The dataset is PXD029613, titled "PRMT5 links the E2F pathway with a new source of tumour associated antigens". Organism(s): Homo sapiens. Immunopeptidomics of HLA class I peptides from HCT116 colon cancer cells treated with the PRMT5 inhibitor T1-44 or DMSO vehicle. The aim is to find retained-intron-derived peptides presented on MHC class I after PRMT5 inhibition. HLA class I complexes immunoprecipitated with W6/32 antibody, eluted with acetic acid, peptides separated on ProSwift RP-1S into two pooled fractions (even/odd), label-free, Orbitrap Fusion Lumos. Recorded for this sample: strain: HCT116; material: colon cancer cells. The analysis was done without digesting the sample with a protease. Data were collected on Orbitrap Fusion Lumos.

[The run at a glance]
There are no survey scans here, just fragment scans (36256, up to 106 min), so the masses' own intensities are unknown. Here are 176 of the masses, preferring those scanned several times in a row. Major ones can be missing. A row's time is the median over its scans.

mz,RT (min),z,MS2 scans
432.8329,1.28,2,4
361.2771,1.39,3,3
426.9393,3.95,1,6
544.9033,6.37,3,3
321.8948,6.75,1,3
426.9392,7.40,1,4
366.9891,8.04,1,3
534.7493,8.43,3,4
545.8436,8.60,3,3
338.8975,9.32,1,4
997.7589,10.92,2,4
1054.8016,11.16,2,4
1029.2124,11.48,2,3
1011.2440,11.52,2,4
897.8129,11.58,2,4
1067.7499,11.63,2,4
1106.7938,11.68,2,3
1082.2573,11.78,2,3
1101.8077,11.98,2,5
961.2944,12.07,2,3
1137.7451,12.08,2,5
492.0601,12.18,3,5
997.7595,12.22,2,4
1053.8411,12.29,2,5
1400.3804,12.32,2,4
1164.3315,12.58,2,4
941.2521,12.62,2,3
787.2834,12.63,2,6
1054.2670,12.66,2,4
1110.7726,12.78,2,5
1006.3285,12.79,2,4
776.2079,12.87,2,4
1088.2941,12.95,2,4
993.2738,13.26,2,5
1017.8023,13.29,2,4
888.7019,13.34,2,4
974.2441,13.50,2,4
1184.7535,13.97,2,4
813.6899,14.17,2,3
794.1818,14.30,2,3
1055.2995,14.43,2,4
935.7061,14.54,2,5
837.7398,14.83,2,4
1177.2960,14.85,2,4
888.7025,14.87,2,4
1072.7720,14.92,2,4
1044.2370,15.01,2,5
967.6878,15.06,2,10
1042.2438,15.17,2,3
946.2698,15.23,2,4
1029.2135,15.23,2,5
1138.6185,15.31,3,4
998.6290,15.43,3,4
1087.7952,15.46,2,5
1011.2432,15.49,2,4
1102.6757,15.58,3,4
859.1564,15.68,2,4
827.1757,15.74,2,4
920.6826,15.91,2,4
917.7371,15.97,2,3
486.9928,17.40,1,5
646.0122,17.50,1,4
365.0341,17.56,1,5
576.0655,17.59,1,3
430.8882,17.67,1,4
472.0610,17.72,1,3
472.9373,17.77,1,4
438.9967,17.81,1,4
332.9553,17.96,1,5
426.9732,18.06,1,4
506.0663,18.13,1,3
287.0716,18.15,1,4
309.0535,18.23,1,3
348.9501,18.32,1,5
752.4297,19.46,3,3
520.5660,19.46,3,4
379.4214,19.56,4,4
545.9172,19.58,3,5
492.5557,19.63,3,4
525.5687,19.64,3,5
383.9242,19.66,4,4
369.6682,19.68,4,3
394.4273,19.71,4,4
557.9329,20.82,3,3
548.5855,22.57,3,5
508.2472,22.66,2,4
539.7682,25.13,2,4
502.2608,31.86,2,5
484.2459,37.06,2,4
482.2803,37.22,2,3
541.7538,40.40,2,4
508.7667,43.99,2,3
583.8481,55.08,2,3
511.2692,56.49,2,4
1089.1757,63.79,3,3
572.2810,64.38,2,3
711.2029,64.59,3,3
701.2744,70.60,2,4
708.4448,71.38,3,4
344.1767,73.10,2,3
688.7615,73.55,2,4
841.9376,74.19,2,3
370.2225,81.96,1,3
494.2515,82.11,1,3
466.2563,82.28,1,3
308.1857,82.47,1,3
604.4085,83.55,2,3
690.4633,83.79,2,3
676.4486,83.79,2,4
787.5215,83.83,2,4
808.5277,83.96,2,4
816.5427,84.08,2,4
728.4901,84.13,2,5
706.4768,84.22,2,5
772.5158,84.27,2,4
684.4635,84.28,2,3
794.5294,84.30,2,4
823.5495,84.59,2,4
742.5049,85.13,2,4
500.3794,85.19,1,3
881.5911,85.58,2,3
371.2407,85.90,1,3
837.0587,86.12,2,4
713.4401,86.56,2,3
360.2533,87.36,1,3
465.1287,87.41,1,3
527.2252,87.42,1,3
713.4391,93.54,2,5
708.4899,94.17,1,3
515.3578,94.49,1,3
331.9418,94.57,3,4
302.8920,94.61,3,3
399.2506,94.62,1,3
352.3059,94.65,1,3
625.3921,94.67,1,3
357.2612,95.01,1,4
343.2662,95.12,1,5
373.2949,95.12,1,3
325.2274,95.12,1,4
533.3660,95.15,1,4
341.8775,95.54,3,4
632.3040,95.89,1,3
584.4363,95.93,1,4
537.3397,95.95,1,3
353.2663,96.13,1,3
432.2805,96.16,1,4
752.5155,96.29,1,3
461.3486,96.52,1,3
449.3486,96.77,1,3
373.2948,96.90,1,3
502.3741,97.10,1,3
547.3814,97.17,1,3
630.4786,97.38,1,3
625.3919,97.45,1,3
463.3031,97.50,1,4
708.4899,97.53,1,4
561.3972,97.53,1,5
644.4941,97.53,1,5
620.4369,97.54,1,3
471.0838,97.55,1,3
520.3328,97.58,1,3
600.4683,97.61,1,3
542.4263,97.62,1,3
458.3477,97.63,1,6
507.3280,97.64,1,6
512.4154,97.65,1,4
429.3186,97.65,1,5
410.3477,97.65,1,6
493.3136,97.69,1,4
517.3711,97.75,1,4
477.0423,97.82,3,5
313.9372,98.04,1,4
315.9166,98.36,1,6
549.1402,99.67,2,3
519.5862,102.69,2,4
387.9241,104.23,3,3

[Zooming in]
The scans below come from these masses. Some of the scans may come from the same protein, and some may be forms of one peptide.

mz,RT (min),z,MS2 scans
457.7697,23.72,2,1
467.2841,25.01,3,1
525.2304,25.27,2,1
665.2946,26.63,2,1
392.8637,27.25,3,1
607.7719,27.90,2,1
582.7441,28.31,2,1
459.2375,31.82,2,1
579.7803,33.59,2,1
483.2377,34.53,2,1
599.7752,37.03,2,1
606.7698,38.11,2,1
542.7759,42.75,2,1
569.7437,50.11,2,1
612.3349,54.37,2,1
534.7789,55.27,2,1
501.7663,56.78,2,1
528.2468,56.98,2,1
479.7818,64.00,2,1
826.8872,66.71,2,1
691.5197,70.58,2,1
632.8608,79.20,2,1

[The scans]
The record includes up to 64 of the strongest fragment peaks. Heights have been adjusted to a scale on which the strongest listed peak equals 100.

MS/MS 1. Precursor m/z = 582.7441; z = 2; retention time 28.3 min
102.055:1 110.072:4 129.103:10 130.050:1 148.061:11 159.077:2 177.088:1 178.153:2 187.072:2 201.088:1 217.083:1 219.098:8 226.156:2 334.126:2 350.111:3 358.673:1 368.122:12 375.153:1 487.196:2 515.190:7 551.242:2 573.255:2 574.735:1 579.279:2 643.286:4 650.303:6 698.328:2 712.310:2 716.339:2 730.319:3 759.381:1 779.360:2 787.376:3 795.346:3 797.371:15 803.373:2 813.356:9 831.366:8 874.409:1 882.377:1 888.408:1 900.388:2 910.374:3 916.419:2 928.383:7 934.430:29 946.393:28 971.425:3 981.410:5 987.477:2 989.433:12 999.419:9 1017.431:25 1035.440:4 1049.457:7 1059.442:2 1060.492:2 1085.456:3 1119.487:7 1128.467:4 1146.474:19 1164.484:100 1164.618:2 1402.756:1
Peaks accounted for:
y1 +E 148.061
y2 +A 219.098
y3 +D 334.126
y6 +KST 650.303
y7 +F 797.371
y8 +H 934.430
y9 +D 1049.457
b3 +DDH 368.122
b4 +F 515.190
b5 +K 643.286
b6 +S 730.319
b7 +T 831.366
b8 +D 946.393
b9 +A 1017.431
y1-H2O 130.050
y2-H2O 201.088
y7-H2O 779.360
y8-H2O 916.419
b3-H2O 350.111
b6-H2O 712.310
b7-H2O 813.356
b8-H2O 928.383
b9-H2O 999.419
a4 487.196
a7 803.373
a9 989.433
prec 1164.484
int DA-CO 159.077
int DA 187.072
int TD 217.083
int STDA 375.153
Imm-E 102.055
Imm-H 110.072
Shortlist:
1. DDHFKSTDAE | 0.99

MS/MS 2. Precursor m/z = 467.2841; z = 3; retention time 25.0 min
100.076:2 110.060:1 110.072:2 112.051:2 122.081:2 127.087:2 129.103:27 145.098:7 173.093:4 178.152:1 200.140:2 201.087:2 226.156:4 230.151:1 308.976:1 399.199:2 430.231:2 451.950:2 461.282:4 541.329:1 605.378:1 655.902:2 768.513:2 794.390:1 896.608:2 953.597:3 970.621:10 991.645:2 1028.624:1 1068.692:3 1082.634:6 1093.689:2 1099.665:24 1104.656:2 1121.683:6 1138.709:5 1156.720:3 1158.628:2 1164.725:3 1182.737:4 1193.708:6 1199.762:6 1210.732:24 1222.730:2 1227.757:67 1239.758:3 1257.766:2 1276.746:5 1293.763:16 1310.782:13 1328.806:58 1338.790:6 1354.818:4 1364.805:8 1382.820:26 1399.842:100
Peaks accounted for:
y8 970.621
y9 +E 1099.665
y10 +K 1227.757
y11 +T 1328.806
b2 +AT 173.093
b4 +KE 430.231
b9 1068.692
b10 +N 1182.737
b11 2+ +Q 655.902
y2-NH3 201.087
y8-NH3 953.597
y9-NH3 1082.634
y9-H2O 2+ 541.329
y10-NH3 1210.732
y10-H2O 2+ 605.378
b10-H2O 1164.725
b11-NH3 1293.763
a2 145.098
prec-H2O 3+ 461.282
prec 1399.842
int TK 230.151
Shortlist:
1. ATKELRKLKNQA | 0.99

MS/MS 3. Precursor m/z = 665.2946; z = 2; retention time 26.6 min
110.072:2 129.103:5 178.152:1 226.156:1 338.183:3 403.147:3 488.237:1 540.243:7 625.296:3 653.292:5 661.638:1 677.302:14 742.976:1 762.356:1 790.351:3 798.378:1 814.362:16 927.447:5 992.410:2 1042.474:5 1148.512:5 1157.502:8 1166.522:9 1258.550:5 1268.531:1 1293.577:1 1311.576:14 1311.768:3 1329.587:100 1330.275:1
Peaks accounted for:
y2 +RY 338.183
y4 +SD 540.243
y5 +H 677.302
y6 +H 814.362
y7 +L 927.447
y8 +D 1042.474
y9 +D 1157.502
y10 +T 1258.550
b4 403.147
b6 +LH 653.292
b7 +H 790.351
b9 +SD 992.410
b10 +R 1148.512
a6 625.296
a7 762.356
prec 1329.587
Imm-H 110.072
Shortlist:
1. ATDDLHHSDRY | 0.99

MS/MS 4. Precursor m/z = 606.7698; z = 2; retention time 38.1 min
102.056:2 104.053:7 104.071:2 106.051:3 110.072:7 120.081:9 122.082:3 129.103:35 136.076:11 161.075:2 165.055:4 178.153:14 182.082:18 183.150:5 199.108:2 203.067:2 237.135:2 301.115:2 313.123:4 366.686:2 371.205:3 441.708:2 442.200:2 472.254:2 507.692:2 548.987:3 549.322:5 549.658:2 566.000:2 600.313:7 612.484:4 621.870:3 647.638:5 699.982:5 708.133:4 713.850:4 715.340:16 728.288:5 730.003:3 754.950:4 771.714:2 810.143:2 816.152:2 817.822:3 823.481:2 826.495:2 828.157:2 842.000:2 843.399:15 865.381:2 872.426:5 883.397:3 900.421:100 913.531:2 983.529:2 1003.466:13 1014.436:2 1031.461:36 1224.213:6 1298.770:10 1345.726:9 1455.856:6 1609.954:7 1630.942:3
Peaks accounted for:
y1 +Y 182.082
y2 +M 313.123
b3 +RVD 371.205
b4 +T 472.254
b5 +Q 600.313
b6 +D 715.340
b7 +Q 843.399
b8 +G 900.421
b9 +M 1031.461
b8-NH3 883.397
b8-H2O 2+ 441.708
b8-NH3 2+ 442.200
b9-NH3 1014.436
a8 872.426
a9 1003.466
int DQG 301.115
Imm-M 104.053
Imm-Y 136.076
Shortlist:
1. RVDTQDQGMY | 0.99

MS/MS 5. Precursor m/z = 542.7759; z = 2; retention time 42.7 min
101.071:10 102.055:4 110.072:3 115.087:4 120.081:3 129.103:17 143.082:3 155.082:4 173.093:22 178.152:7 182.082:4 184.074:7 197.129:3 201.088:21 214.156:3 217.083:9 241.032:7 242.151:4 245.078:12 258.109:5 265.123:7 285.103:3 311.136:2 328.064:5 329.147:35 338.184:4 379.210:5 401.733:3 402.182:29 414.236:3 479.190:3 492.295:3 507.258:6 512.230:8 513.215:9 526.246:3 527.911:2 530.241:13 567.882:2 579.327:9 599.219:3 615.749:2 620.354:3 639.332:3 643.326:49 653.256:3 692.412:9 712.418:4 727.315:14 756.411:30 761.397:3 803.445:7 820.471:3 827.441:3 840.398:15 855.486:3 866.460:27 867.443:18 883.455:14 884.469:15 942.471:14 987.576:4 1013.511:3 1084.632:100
Peaks accounted for:
y2 +M(ox)V 265.123
y3 +H 402.182
y4 +Q 530.241
y5 +L 643.326
y6 +I 756.411
y7 +Q 884.469
y8 +E 1013.511
y8 2+ 507.258
b2 +AE 201.088
b3 +Q 329.147
y3-CH4SO 338.184
y4-H2O 512.230
y4-NH3 513.215
y5-CH4SO 579.327
y6-CH4SO 692.412
y7-CH4SO 820.471
y7-NH3 867.443
b3-H2O 311.136
a2 173.093
int LQH 379.210
int ILQH 492.295
int LQHM(ox) 526.246
Imm-Q 101.071
Imm-E 102.055
Imm-H 110.072
Shortlist:
1. AEQILQHM(ox)V | 0.99

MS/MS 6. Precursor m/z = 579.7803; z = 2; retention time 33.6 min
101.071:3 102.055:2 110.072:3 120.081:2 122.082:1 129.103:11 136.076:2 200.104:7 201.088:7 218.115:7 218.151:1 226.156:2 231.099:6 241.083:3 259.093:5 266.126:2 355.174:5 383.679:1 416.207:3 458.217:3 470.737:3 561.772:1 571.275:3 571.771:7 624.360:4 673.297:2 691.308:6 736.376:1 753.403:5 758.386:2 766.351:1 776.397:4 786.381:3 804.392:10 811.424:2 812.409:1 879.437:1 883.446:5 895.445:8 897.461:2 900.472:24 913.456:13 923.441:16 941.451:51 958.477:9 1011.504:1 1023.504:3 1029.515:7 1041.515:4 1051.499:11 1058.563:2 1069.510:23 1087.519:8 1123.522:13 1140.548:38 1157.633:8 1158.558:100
Peaks accounted for:
y2 +QA 218.115
y3 +H 355.174
y5 +RI 624.360
y6 +E 753.403
y7 +F 900.472
y8 +E 1029.515
b2 +EE 259.093
b5 +FER 691.308
b6 +I 804.392
b7 +H 941.451
b8 +Q 1069.510
y2-H2O 200.104
y2-NH3 201.088
y6-NH3 736.376
y7-NH3 883.446
y8-H2O 1011.504
b2-H2O 241.083
b5-H2O 673.297
b6-H2O 786.381
b7-H2O 923.441
b8-H2O 1051.499
a1 102.055
a2 231.099
a6 776.397
a7 913.456
a8 1041.515
prec-NH3 2+ 571.275
prec 1158.558
int HQ 266.126
Imm-Q 101.071
Imm-H 110.072
Imm-F 120.081
Shortlist:
1. EEFERIHQA | 0.99

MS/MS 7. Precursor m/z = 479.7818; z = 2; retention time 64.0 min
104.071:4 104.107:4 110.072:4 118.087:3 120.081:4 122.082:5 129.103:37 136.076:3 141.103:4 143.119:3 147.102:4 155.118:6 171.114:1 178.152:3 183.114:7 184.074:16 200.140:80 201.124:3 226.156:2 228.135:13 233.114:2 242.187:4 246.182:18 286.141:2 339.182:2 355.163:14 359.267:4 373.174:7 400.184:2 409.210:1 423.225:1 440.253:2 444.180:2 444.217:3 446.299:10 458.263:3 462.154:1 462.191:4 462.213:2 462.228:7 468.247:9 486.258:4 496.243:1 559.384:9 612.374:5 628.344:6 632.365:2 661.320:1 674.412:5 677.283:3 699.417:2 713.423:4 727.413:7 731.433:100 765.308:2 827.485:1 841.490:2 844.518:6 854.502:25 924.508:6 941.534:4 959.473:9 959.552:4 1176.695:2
Peaks accounted for:
y1 +V 118.087
y2 +K 246.182
y3 +I 359.267
y4 +S 446.299
y5 +I 559.384
y6 +D 674.412
y7 +G 731.433
y8 +I 844.518
b2 +NI 228.135
b4 +GD 400.184
b8 841.490
y7-H2O 713.423
y8-NH3 827.485
b5-NH3 496.243
a2 200.140
int IG-CO 143.119
int IG 171.114
int IS-H2O 183.114
int IS 201.124
int IK 242.187
int IGD 286.141
int GDIS 373.174
Shortlist:
1. NIGDISIKV | 0.99

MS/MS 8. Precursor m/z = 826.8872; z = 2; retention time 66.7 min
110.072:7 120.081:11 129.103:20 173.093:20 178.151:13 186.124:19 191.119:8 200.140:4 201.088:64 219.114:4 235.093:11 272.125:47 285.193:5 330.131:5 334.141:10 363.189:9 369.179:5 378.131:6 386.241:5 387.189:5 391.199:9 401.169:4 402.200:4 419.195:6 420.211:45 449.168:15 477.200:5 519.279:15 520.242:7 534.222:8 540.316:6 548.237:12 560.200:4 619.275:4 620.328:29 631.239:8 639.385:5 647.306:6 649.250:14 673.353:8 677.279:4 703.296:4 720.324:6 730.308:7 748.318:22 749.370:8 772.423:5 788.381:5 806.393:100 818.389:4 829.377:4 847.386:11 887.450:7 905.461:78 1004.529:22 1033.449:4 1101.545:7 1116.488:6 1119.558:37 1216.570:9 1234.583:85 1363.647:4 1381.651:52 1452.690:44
Peaks accounted for:
y2 +TD 235.093
y3 +K 363.189
y4 +G 420.211
y5 +V 519.279
y6 +T 620.328
y7 +E 749.370
y8 +G 806.393
y9 +V 905.461
y10 +V 1004.529
y11 +D 1119.558
y12 +D 1234.583
y13 +F 1381.651
y14 +A 1452.690
b2 +AE 201.088
b3 +A 272.125
b4 +F 419.195
b5 +D 534.222
b6 +D 649.250
b7 +V 748.318
b8 +V 847.386
b10 +GE 1033.449
y4-H2O 402.200
y8-H2O 788.381
y9-H2O 887.450
y11-H2O 1101.545
y12-H2O 1216.570
y13-H2O 1363.647
b6-H2O 631.239
b7-H2O 730.308
b8-H2O 829.377
b11-H2O 1116.488
a2 173.093
a4 391.199
a7 720.324
int GK 186.124
int AF-CO 191.119
int AF 219.114
int VGK 285.193
int DDV 330.131
int AFD 334.141
int FDD 378.131
int TVGK 386.241
int VGET 387.189
int AFDD 449.168
int FDDV 477.200
Imm-F 120.081
Shortlist:
1. AEAFDDVVGETVGKTD | 0.99

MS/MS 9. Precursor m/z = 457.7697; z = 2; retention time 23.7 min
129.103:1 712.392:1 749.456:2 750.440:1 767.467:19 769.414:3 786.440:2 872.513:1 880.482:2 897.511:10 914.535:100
Peaks accounted for:
y7 786.440
b7 749.456
y6-NH3 712.392
y7-NH3 769.414
prec 914.535
Shortlist:
1. KGGPPRRF | 0.90

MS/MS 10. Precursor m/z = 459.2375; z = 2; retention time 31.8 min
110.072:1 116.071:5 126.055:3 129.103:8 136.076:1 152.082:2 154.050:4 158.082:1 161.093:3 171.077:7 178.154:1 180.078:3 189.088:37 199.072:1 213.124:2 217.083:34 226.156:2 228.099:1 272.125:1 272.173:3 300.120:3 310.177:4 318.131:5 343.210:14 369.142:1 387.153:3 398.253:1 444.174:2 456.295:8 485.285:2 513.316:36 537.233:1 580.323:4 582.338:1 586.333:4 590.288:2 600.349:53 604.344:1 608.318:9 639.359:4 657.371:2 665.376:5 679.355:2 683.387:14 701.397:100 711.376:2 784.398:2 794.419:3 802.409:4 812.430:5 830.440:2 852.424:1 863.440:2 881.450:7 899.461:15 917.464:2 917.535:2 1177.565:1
Peaks accounted for:
y1 +P 116.071
y2 +R 272.173
y3 +A 343.210
y4 +I 456.295
y5 +G 513.316
y6 +S 600.349
y7 +T 701.397
y8 +E 830.440
b2 +SE 217.083
b3 +T 318.131
b8 802.409
y6-H2O 582.338
y7-H2O 683.387
y8-H2O 812.430
b2-H2O 199.072
b3-H2O 300.120
b4-H2O 387.153
b5-H2O 444.174
b8-H2O 784.398
a2 189.088
int GIAR 398.253
Shortlist:
1. SETSGIARP | 0.99

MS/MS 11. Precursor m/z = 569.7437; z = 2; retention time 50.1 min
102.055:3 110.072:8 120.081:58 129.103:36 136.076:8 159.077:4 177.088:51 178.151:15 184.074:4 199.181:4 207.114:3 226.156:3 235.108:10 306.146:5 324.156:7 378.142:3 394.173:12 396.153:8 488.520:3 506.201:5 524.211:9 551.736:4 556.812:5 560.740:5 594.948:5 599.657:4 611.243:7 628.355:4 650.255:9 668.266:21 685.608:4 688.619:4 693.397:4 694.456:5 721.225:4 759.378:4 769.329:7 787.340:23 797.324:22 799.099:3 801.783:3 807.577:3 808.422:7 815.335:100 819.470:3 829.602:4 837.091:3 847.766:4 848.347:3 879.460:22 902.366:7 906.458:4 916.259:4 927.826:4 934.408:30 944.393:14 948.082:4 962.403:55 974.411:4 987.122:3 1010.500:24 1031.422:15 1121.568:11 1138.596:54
Peaks accounted for:
y2 +SA 177.088
y3 +F 324.156
b3 +EEH 396.153
b4 +Q 524.211
b5 +S 611.243
b6 +G 668.266
b7 +F 815.335
b8 +F 962.403
y2-H2O 159.077
y3-H2O 306.146
b3-H2O 378.142
b4-H2O 506.201
b6-H2O 650.255
b7-H2O 797.324
b8-H2O 944.393
b9-H2O 1031.422
a1 102.055
a7 787.340
a8 934.408
prec-H2O 2+ 560.740
int FS-CO 207.114
int FS 235.108
Imm-H 110.072
Imm-F 120.081
Shortlist:
1. EEHQSGFFSA | 0.99
Further peaks fit a co-eluting peptide: KMADIEYRL (2+), giving y5 693.397, y6 808.422, y7 879.460, y8 1010.500

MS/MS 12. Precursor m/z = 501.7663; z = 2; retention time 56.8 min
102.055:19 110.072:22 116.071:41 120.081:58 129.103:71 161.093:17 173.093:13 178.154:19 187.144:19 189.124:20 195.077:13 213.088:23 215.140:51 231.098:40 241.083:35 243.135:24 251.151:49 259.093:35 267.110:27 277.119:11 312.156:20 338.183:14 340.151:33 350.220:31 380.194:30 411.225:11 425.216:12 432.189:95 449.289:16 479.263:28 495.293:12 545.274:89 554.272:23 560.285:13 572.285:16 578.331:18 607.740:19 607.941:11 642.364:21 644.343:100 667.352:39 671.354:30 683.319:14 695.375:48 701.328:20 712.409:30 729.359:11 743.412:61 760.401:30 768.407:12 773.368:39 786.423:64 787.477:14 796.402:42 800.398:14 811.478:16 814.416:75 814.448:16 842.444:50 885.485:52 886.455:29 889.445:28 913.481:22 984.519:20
Peaks accounted for:
y2 +VA 189.124
y5 +HSF 560.285
y7 +SL 760.401
y8 +E 889.445
b2 +LE 243.135
b7 814.416
b8 +V 913.481
b3-H2O 312.156
b7-H2O 796.402
a2 215.140
a7 786.423
a8 885.485
int SLH 338.183
int SLHS 425.216
Imm-E 102.055
Imm-H 110.072
Imm-F 120.081
Shortlist:
1. LESLHSFVA | 0.99

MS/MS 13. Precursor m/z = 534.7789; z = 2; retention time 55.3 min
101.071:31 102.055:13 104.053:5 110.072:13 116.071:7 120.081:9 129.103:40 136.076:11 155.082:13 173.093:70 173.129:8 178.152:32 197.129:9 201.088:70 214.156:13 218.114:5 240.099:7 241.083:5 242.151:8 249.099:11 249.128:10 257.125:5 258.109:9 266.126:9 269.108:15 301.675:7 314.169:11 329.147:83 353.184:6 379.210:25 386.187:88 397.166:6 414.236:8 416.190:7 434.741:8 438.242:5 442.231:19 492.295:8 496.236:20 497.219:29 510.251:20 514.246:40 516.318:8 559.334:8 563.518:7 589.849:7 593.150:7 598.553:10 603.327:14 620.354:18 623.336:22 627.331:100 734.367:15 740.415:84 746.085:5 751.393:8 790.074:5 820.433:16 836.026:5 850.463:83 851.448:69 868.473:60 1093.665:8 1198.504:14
Relative to scan 5, this peptide measures about 15.99 Da lighter. Shared peaks include scan 5's b2 and b3. Shifted by that mass: that scan's y2 to 249.128, y3 to 386.187, y4 to 514.246, y5 to 627.331, y6 to 740.415.
Peaks accounted for:
y2 +MV 249.128
y3 +H 386.187
y4 +Q 514.246
y5 +L 627.331
y5 2+ 314.169
y6 +I 740.415
y7 +Q 868.473
y7 2+ 434.741
b2 +AE 201.088
b3 +Q 329.147
b4 +I 442.231
b7 +LQH 820.433
y4-H2O 496.236
y4-NH3 497.219
y7-NH3 851.448
a2 173.093
a4 414.236
int QI-CO 214.156
int EQ-H2O 240.099
int QI 242.151
int EQ 258.109
int QH 266.126
int HM 269.108
int LQH 379.210
int QHM 397.166
int ILQH 492.295
int LQHM 510.251
Imm-Q 101.071
Imm-E 102.055
Imm-M 104.053
Imm-H 110.072
Shortlist:
1. AEQILQHMV | 0.99

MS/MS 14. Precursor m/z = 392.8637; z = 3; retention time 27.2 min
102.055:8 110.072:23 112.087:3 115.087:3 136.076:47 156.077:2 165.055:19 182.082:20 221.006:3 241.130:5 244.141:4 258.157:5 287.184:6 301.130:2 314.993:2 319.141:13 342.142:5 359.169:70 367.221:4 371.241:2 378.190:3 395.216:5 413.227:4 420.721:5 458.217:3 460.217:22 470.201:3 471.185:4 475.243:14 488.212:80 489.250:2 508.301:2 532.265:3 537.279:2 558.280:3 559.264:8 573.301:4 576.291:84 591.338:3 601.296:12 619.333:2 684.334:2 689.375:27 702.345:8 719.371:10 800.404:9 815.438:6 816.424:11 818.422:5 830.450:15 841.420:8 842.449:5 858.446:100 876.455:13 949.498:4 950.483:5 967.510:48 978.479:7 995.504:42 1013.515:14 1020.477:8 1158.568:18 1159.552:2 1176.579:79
Peaks accounted for:
y1 +Y 182.082
y2 +H 319.141
y3 +R 475.243
y4 +T 576.291
y5 +L 689.375
y6 +E 818.422
y8 +SD 1020.477
b2 +RS 244.141
b3 +D 359.169
b4 +E 488.212
b5 +L 601.296
b6 +T 702.345
b7 +R 858.446
b8 +H 995.504
y2-H2O 301.130
y3-NH3 458.217
y4-H2O 558.280
y4-NH3 559.264
y6-H2O 800.404
b3-NH3 342.142
b4-H2O 470.201
b4-NH3 471.185
b6-H2O 684.334
b7-NH3 841.420
b7-H2O 2+ 420.721
b8-NH3 978.479
b8-H2O 2+ 489.250
a4 460.217
a5 573.301
a7 830.450
a8 967.510
prec 1176.579
int TR 258.157
int LTR 371.241
int TRH 395.216
int LTRH 508.301
Imm-E 102.055
Imm-H 110.072
Imm-R-NH3 112.087
Imm-Y 136.076
Shortlist:
1. RSDELTRHY | 0.99

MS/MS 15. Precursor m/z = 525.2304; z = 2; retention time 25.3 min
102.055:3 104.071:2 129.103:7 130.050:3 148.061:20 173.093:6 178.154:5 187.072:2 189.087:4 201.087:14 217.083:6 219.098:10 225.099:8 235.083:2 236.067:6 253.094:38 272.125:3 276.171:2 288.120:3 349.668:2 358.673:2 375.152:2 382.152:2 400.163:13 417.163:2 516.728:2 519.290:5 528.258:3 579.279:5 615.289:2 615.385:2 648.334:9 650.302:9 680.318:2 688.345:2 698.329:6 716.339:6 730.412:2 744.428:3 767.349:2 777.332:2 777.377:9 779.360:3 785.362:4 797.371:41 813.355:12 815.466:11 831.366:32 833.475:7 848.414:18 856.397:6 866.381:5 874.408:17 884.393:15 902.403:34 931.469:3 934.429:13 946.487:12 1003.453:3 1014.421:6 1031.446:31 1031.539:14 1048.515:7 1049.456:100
Relative to scan 1, this peptide measures about 115.03 Da lighter. The peaks in common include that scan's y1, y2, y6, y7 and y8. Moved by the same mass: that scan's b3 to 253.094 (b2 here), b4 to 400.163 (b3 here), b5 to 528.258 (b4 here), b6 to 615.289 (b5 here), b7 to 716.339 (b6 here).
Peaks accounted for:
y1 +E 148.061
y2 +A 219.098
y6 650.302
y7 +F 797.371
y8 +H 934.429
b2 +DH 253.094
b3 +F 400.163
b4 +K 528.258
b5 +S 615.289
b6 +T 716.339
b6 2+ 358.673
b7 +D 831.366
b8 +A 902.403
y1-H2O 130.050
y2-H2O 201.087
y4-H2O 417.163
y7-H2O 779.360
b2-H2O 235.083
b3-H2O 382.152
b6-H2O 698.329
b6-H2O 2+ 349.668
b7-H2O 813.355
b8-H2O 884.393
a2 225.099
a6 688.345
a8 874.408
prec 1049.456
int DA 187.072
int ST 189.087
int TD 217.083
int FK 276.171
int TDA 288.120
int STDA 375.152
Imm-E 102.055
Shortlist:
1. DHFKSTDAE | 0.99
Further peaks fit a co-eluting peptide: AEAEETARTA (2+), giving b3 272.125, y5 519.290, y6 648.334, y7 777.377, y8 848.414

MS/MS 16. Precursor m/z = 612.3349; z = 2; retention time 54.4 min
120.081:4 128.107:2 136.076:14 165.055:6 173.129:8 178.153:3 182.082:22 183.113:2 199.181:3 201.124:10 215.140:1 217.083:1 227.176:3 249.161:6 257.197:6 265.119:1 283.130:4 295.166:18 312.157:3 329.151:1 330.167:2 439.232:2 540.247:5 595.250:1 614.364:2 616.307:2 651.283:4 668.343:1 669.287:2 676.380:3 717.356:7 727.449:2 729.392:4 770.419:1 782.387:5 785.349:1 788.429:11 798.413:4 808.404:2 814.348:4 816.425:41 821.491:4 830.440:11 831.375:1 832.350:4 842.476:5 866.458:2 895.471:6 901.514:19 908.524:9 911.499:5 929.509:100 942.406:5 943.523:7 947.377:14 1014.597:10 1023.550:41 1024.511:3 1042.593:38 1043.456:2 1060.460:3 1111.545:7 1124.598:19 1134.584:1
Peaks accounted for:
y1 +Y 182.082
y2 +L 295.166
y7 821.491
y8 +S 908.524
y9 +D 1023.550
y10 +T 1124.598
b2 +VT 201.124
b6 616.307
b7 +T 717.356
b8 +V 816.425
b9 +I 929.509
b10 +L 1042.593
b2-H2O 183.113
b8-H2O 798.413
b9-H2O 911.499
a2 173.129
a8 788.429
a9 901.514
a10 1014.597
int IL-CO 199.181
int TD 217.083
int IL 227.176
Imm-Y 136.076
Shortlist:
1. VTDSGRTVILY | 0.99
Further peaks fit a co-eluting peptide: LSEINKPNFY (2+), giving y2 329.151, b3 330.167, y4 540.247, y5 668.343, y6 782.387, y7 895.471, y8 1024.511, y9 1111.545

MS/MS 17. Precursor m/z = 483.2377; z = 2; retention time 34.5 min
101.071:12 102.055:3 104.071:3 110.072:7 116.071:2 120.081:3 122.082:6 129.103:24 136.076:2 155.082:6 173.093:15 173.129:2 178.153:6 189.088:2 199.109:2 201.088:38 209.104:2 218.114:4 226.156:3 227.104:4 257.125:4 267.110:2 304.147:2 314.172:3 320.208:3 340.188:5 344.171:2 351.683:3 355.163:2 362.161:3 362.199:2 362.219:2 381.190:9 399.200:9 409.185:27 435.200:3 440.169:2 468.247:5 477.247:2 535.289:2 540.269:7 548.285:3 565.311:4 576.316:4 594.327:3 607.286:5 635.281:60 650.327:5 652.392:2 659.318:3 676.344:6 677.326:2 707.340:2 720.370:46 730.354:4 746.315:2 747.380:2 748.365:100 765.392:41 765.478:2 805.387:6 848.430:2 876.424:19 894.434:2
Peaks accounted for:
y2 +QA 218.114
y7 765.392
y8 +E 894.434
b2 +AE 201.088
b4 +AH 409.185
b6 +PE 635.281
b7 +L 748.365
b8 +Q 876.424
y3-NH3 314.172
y5-NH3 540.269
y6-H2O 676.344
y6-NH3 677.326
y7-H2O 747.380
b7-H2O 730.354
a2 173.093
a4 381.190
a6 607.286
a7 720.370
a8 848.430
int PE-CO 199.109
int AH 209.104
int PE 227.104
int PEL 340.188
int EAHP 435.200
int PELQ 468.247
int HPEL 477.247
Imm-Q 101.071
Imm-E 102.055
Imm-H 110.072
Shortlist:
1. AEAHPELQA | 0.99

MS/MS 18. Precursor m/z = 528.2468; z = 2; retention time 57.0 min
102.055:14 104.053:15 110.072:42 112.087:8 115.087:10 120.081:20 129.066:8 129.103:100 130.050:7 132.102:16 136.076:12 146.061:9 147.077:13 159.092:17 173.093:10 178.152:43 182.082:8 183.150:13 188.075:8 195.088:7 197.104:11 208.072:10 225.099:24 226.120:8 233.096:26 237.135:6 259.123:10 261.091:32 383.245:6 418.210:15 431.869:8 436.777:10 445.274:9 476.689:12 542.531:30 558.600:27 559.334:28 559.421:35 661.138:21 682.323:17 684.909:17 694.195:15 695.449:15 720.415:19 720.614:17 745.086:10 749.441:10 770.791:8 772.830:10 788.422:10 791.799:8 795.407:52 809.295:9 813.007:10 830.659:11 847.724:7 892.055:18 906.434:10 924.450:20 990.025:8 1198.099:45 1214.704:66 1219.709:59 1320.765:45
Peaks accounted for:
y1 +Y 182.082
y3 +HV 418.210
y5 +YT 682.323
y6 +L 795.407
y7 +E 924.450
b2 +ME 261.091
y7-H2O 906.434
a2 233.096
Imm-E 102.055
Imm-M 104.053
Imm-H 110.072
Imm-Y 136.076
Shortlist:
1. MELYTHVY | 0.90

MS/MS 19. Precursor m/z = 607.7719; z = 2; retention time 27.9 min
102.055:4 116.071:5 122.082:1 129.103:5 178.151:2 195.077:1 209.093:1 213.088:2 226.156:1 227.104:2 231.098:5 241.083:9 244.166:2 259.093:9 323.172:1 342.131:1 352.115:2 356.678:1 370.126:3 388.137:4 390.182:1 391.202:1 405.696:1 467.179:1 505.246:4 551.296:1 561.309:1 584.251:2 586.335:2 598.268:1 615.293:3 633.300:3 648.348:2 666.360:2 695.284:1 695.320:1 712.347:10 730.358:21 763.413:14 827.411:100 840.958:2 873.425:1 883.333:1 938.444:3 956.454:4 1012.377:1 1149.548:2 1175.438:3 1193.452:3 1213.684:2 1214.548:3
Peaks accounted for:
y1 +P 116.071
y2 +K 244.166
y3 +M(ox) 391.202
y4 +N 505.246
y5 +Q 633.300
y6 +P 730.358
y7 +P 827.411
y8 +E 956.454
b2 +EE 259.093
b3 +E 388.137
y2-H2O 226.156
y6-CH4SO 666.360
y7-CH4SO 763.413
y7-NH3 2+ 405.696
y8-H2O 938.444
b2-H2O 241.083
b3-H2O 370.126
b4-H2O 467.179
a1 102.055
a2 231.098
prec 1214.548
int EP-H2O 209.093
int EP 227.104
int PPQ 323.172
int NM(ox)K 390.182
int PPQNM(ox) 584.251
int PQNM(ox)K 615.293
int PPQNM(ox)K 712.347
Shortlist:
1. EEEPPQNM(ox)KP | 0.99

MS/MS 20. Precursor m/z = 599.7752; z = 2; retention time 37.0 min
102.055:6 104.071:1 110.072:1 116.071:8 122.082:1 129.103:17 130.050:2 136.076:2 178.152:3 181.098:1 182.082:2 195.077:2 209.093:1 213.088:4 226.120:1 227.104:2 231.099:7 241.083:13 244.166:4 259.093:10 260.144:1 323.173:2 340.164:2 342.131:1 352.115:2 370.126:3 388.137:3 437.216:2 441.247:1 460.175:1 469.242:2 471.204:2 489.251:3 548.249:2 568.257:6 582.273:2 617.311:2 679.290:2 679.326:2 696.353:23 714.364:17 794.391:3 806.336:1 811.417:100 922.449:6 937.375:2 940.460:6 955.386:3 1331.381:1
Relative to scan 19, the neutral mass is about 15.99 Da lighter. Recurring here: that scan's b2, b3, y1 and y2. Moved by the same mass: scan 19's y4 to 489.251, y5 to 617.311, y6 to 714.364, y7 to 811.417, y8 to 940.460.
Peaks accounted for:
y1 +P 116.071
y2 +K 244.166
y4 +NM 489.251
y5 +Q 617.311
y6 +P 714.364
y7 +P 811.417
y8 +E 940.460
b2 +EE 259.093
b3 +E 388.137
b8 955.386
y7-NH3 794.391
y8-H2O 922.449
b2-H2O 241.083
b3-H2O 370.126
b7-H2O 806.336
b8-H2O 937.375
a1 102.055
a2 231.099
int EP-H2O 209.093
int PQ 226.120
int EP 227.104
int MK 260.144
int PPQ 323.173
int PQN 340.164
int PPQN 437.216
int PQNM 471.204
int PPQNM 568.257
int PPQNMK 696.353
Shortlist:
1. EEEPPQNMKP | 0.99

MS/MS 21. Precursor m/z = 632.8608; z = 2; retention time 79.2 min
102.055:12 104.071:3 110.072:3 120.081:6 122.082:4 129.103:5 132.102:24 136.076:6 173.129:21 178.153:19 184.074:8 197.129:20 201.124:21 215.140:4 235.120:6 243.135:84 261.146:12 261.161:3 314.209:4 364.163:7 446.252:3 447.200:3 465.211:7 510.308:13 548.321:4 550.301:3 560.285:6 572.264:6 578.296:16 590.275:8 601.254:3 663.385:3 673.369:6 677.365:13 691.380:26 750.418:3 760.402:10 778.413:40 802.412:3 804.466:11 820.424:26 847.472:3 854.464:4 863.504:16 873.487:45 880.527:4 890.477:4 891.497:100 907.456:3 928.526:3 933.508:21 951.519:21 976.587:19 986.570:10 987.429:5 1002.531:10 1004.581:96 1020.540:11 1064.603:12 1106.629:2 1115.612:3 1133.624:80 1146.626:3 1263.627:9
Peaks accounted for:
y1 +I 132.102
y2 +E 261.146
y7 854.464
y8 +P 951.519
y9 +L 1064.603
b2 +SL 201.124
b3 +L 314.209
b5 +PH 548.321
b6 +E 677.365
b7 +T 778.413
b8 +L 891.497
b8 2+ 446.252
b9 +L 1004.581
b10 +E 1133.624
y2-H2O 243.135
y8-H2O 933.508
b7-H2O 760.402
b8-H2O 873.487
b9-H2O 986.570
b10-H2O 1115.612
a2 173.129
a7 750.418
a8 863.504
a9 976.587
int TL-H2O 197.129
int TL 215.140
int PH 235.120
int PHE 364.163
int PHET 465.211
int PHETL 578.296
int PHETLL 691.380
Imm-E 102.055
Imm-H 110.072
Shortlist:
1. SLLPHETLLEI | 0.99

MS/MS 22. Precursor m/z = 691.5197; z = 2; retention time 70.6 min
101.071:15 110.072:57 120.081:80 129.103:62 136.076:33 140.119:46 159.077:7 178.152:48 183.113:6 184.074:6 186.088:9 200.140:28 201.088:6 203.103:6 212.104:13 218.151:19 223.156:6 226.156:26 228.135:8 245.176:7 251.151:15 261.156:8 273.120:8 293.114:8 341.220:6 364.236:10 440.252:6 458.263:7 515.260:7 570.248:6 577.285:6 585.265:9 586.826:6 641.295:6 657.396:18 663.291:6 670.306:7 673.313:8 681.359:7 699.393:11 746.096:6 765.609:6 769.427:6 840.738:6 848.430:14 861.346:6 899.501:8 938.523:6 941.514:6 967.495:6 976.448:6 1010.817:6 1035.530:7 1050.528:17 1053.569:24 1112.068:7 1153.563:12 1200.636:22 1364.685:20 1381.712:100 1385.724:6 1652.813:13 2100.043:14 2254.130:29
Peaks accounted for: nothing assigned
Shortlist: unknown

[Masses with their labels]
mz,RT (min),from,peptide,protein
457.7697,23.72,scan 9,KGGPPRRF,SLTM
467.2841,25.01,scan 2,ATKELRKLKNQA,KPNB1
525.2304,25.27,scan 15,DHFKSTDAE,RPA2
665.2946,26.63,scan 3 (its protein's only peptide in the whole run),ATDDLHHSDRY,RNF220 (rests on one peptide)
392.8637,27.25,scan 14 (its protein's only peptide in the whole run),RSDELTRHY,KLF1 (or a close relative) (rests on one peptide)
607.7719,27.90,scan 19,EEEPPQNM(ox)KP,EIF2A
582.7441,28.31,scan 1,DDHFKSTDAE,RPA2
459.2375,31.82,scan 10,SETSGIARP,MAP4
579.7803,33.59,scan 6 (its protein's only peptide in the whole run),EEFERIHQA,NFRKB (rests on one peptide)
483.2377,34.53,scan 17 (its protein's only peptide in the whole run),AEAHPELQA,KIF21B (rests on one peptide)
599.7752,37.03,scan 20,EEEPPQNMKP,EIF2A
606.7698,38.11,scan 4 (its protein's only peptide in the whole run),RVDTQDQGMY,ARFGEF1 (rests on one peptide)
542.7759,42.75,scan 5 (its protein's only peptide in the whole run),AEQILQHM(ox)V,ARIH1 (rests on one peptide)
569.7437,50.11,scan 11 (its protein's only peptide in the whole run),EEHQSGFFSA,ARMH3 (rests on one peptide)
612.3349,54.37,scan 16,VTDSGRTVILY,NOL11
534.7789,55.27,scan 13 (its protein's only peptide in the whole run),AEQILQHMV,ARIH1 (rests on one peptide)
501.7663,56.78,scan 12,LESLHSFVA,PLEC
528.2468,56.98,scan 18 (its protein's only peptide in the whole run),MELYTHVY,CUL1 (rests on one peptide)
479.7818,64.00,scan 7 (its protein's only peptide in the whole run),NIGDISIKV,AP3S1 (rests on one peptide)
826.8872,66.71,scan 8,AEAFDDVVGETVGKTD,MAP4
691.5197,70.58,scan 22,no label,-
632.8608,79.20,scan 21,SLLPHETLLEI,PDP1

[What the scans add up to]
- Scans 1 and 15: 2 peptides of Replication protein A 32 kDa subunit (RPA2, P15927). These scans cover residues 261-270 of its 270 residues.
- Scans 8 and 10: 2 peptides of Microtubule-associated protein 4 (MAP4, P27816). These scans cover residues 31-46 and 663-671 of its 1152 residues.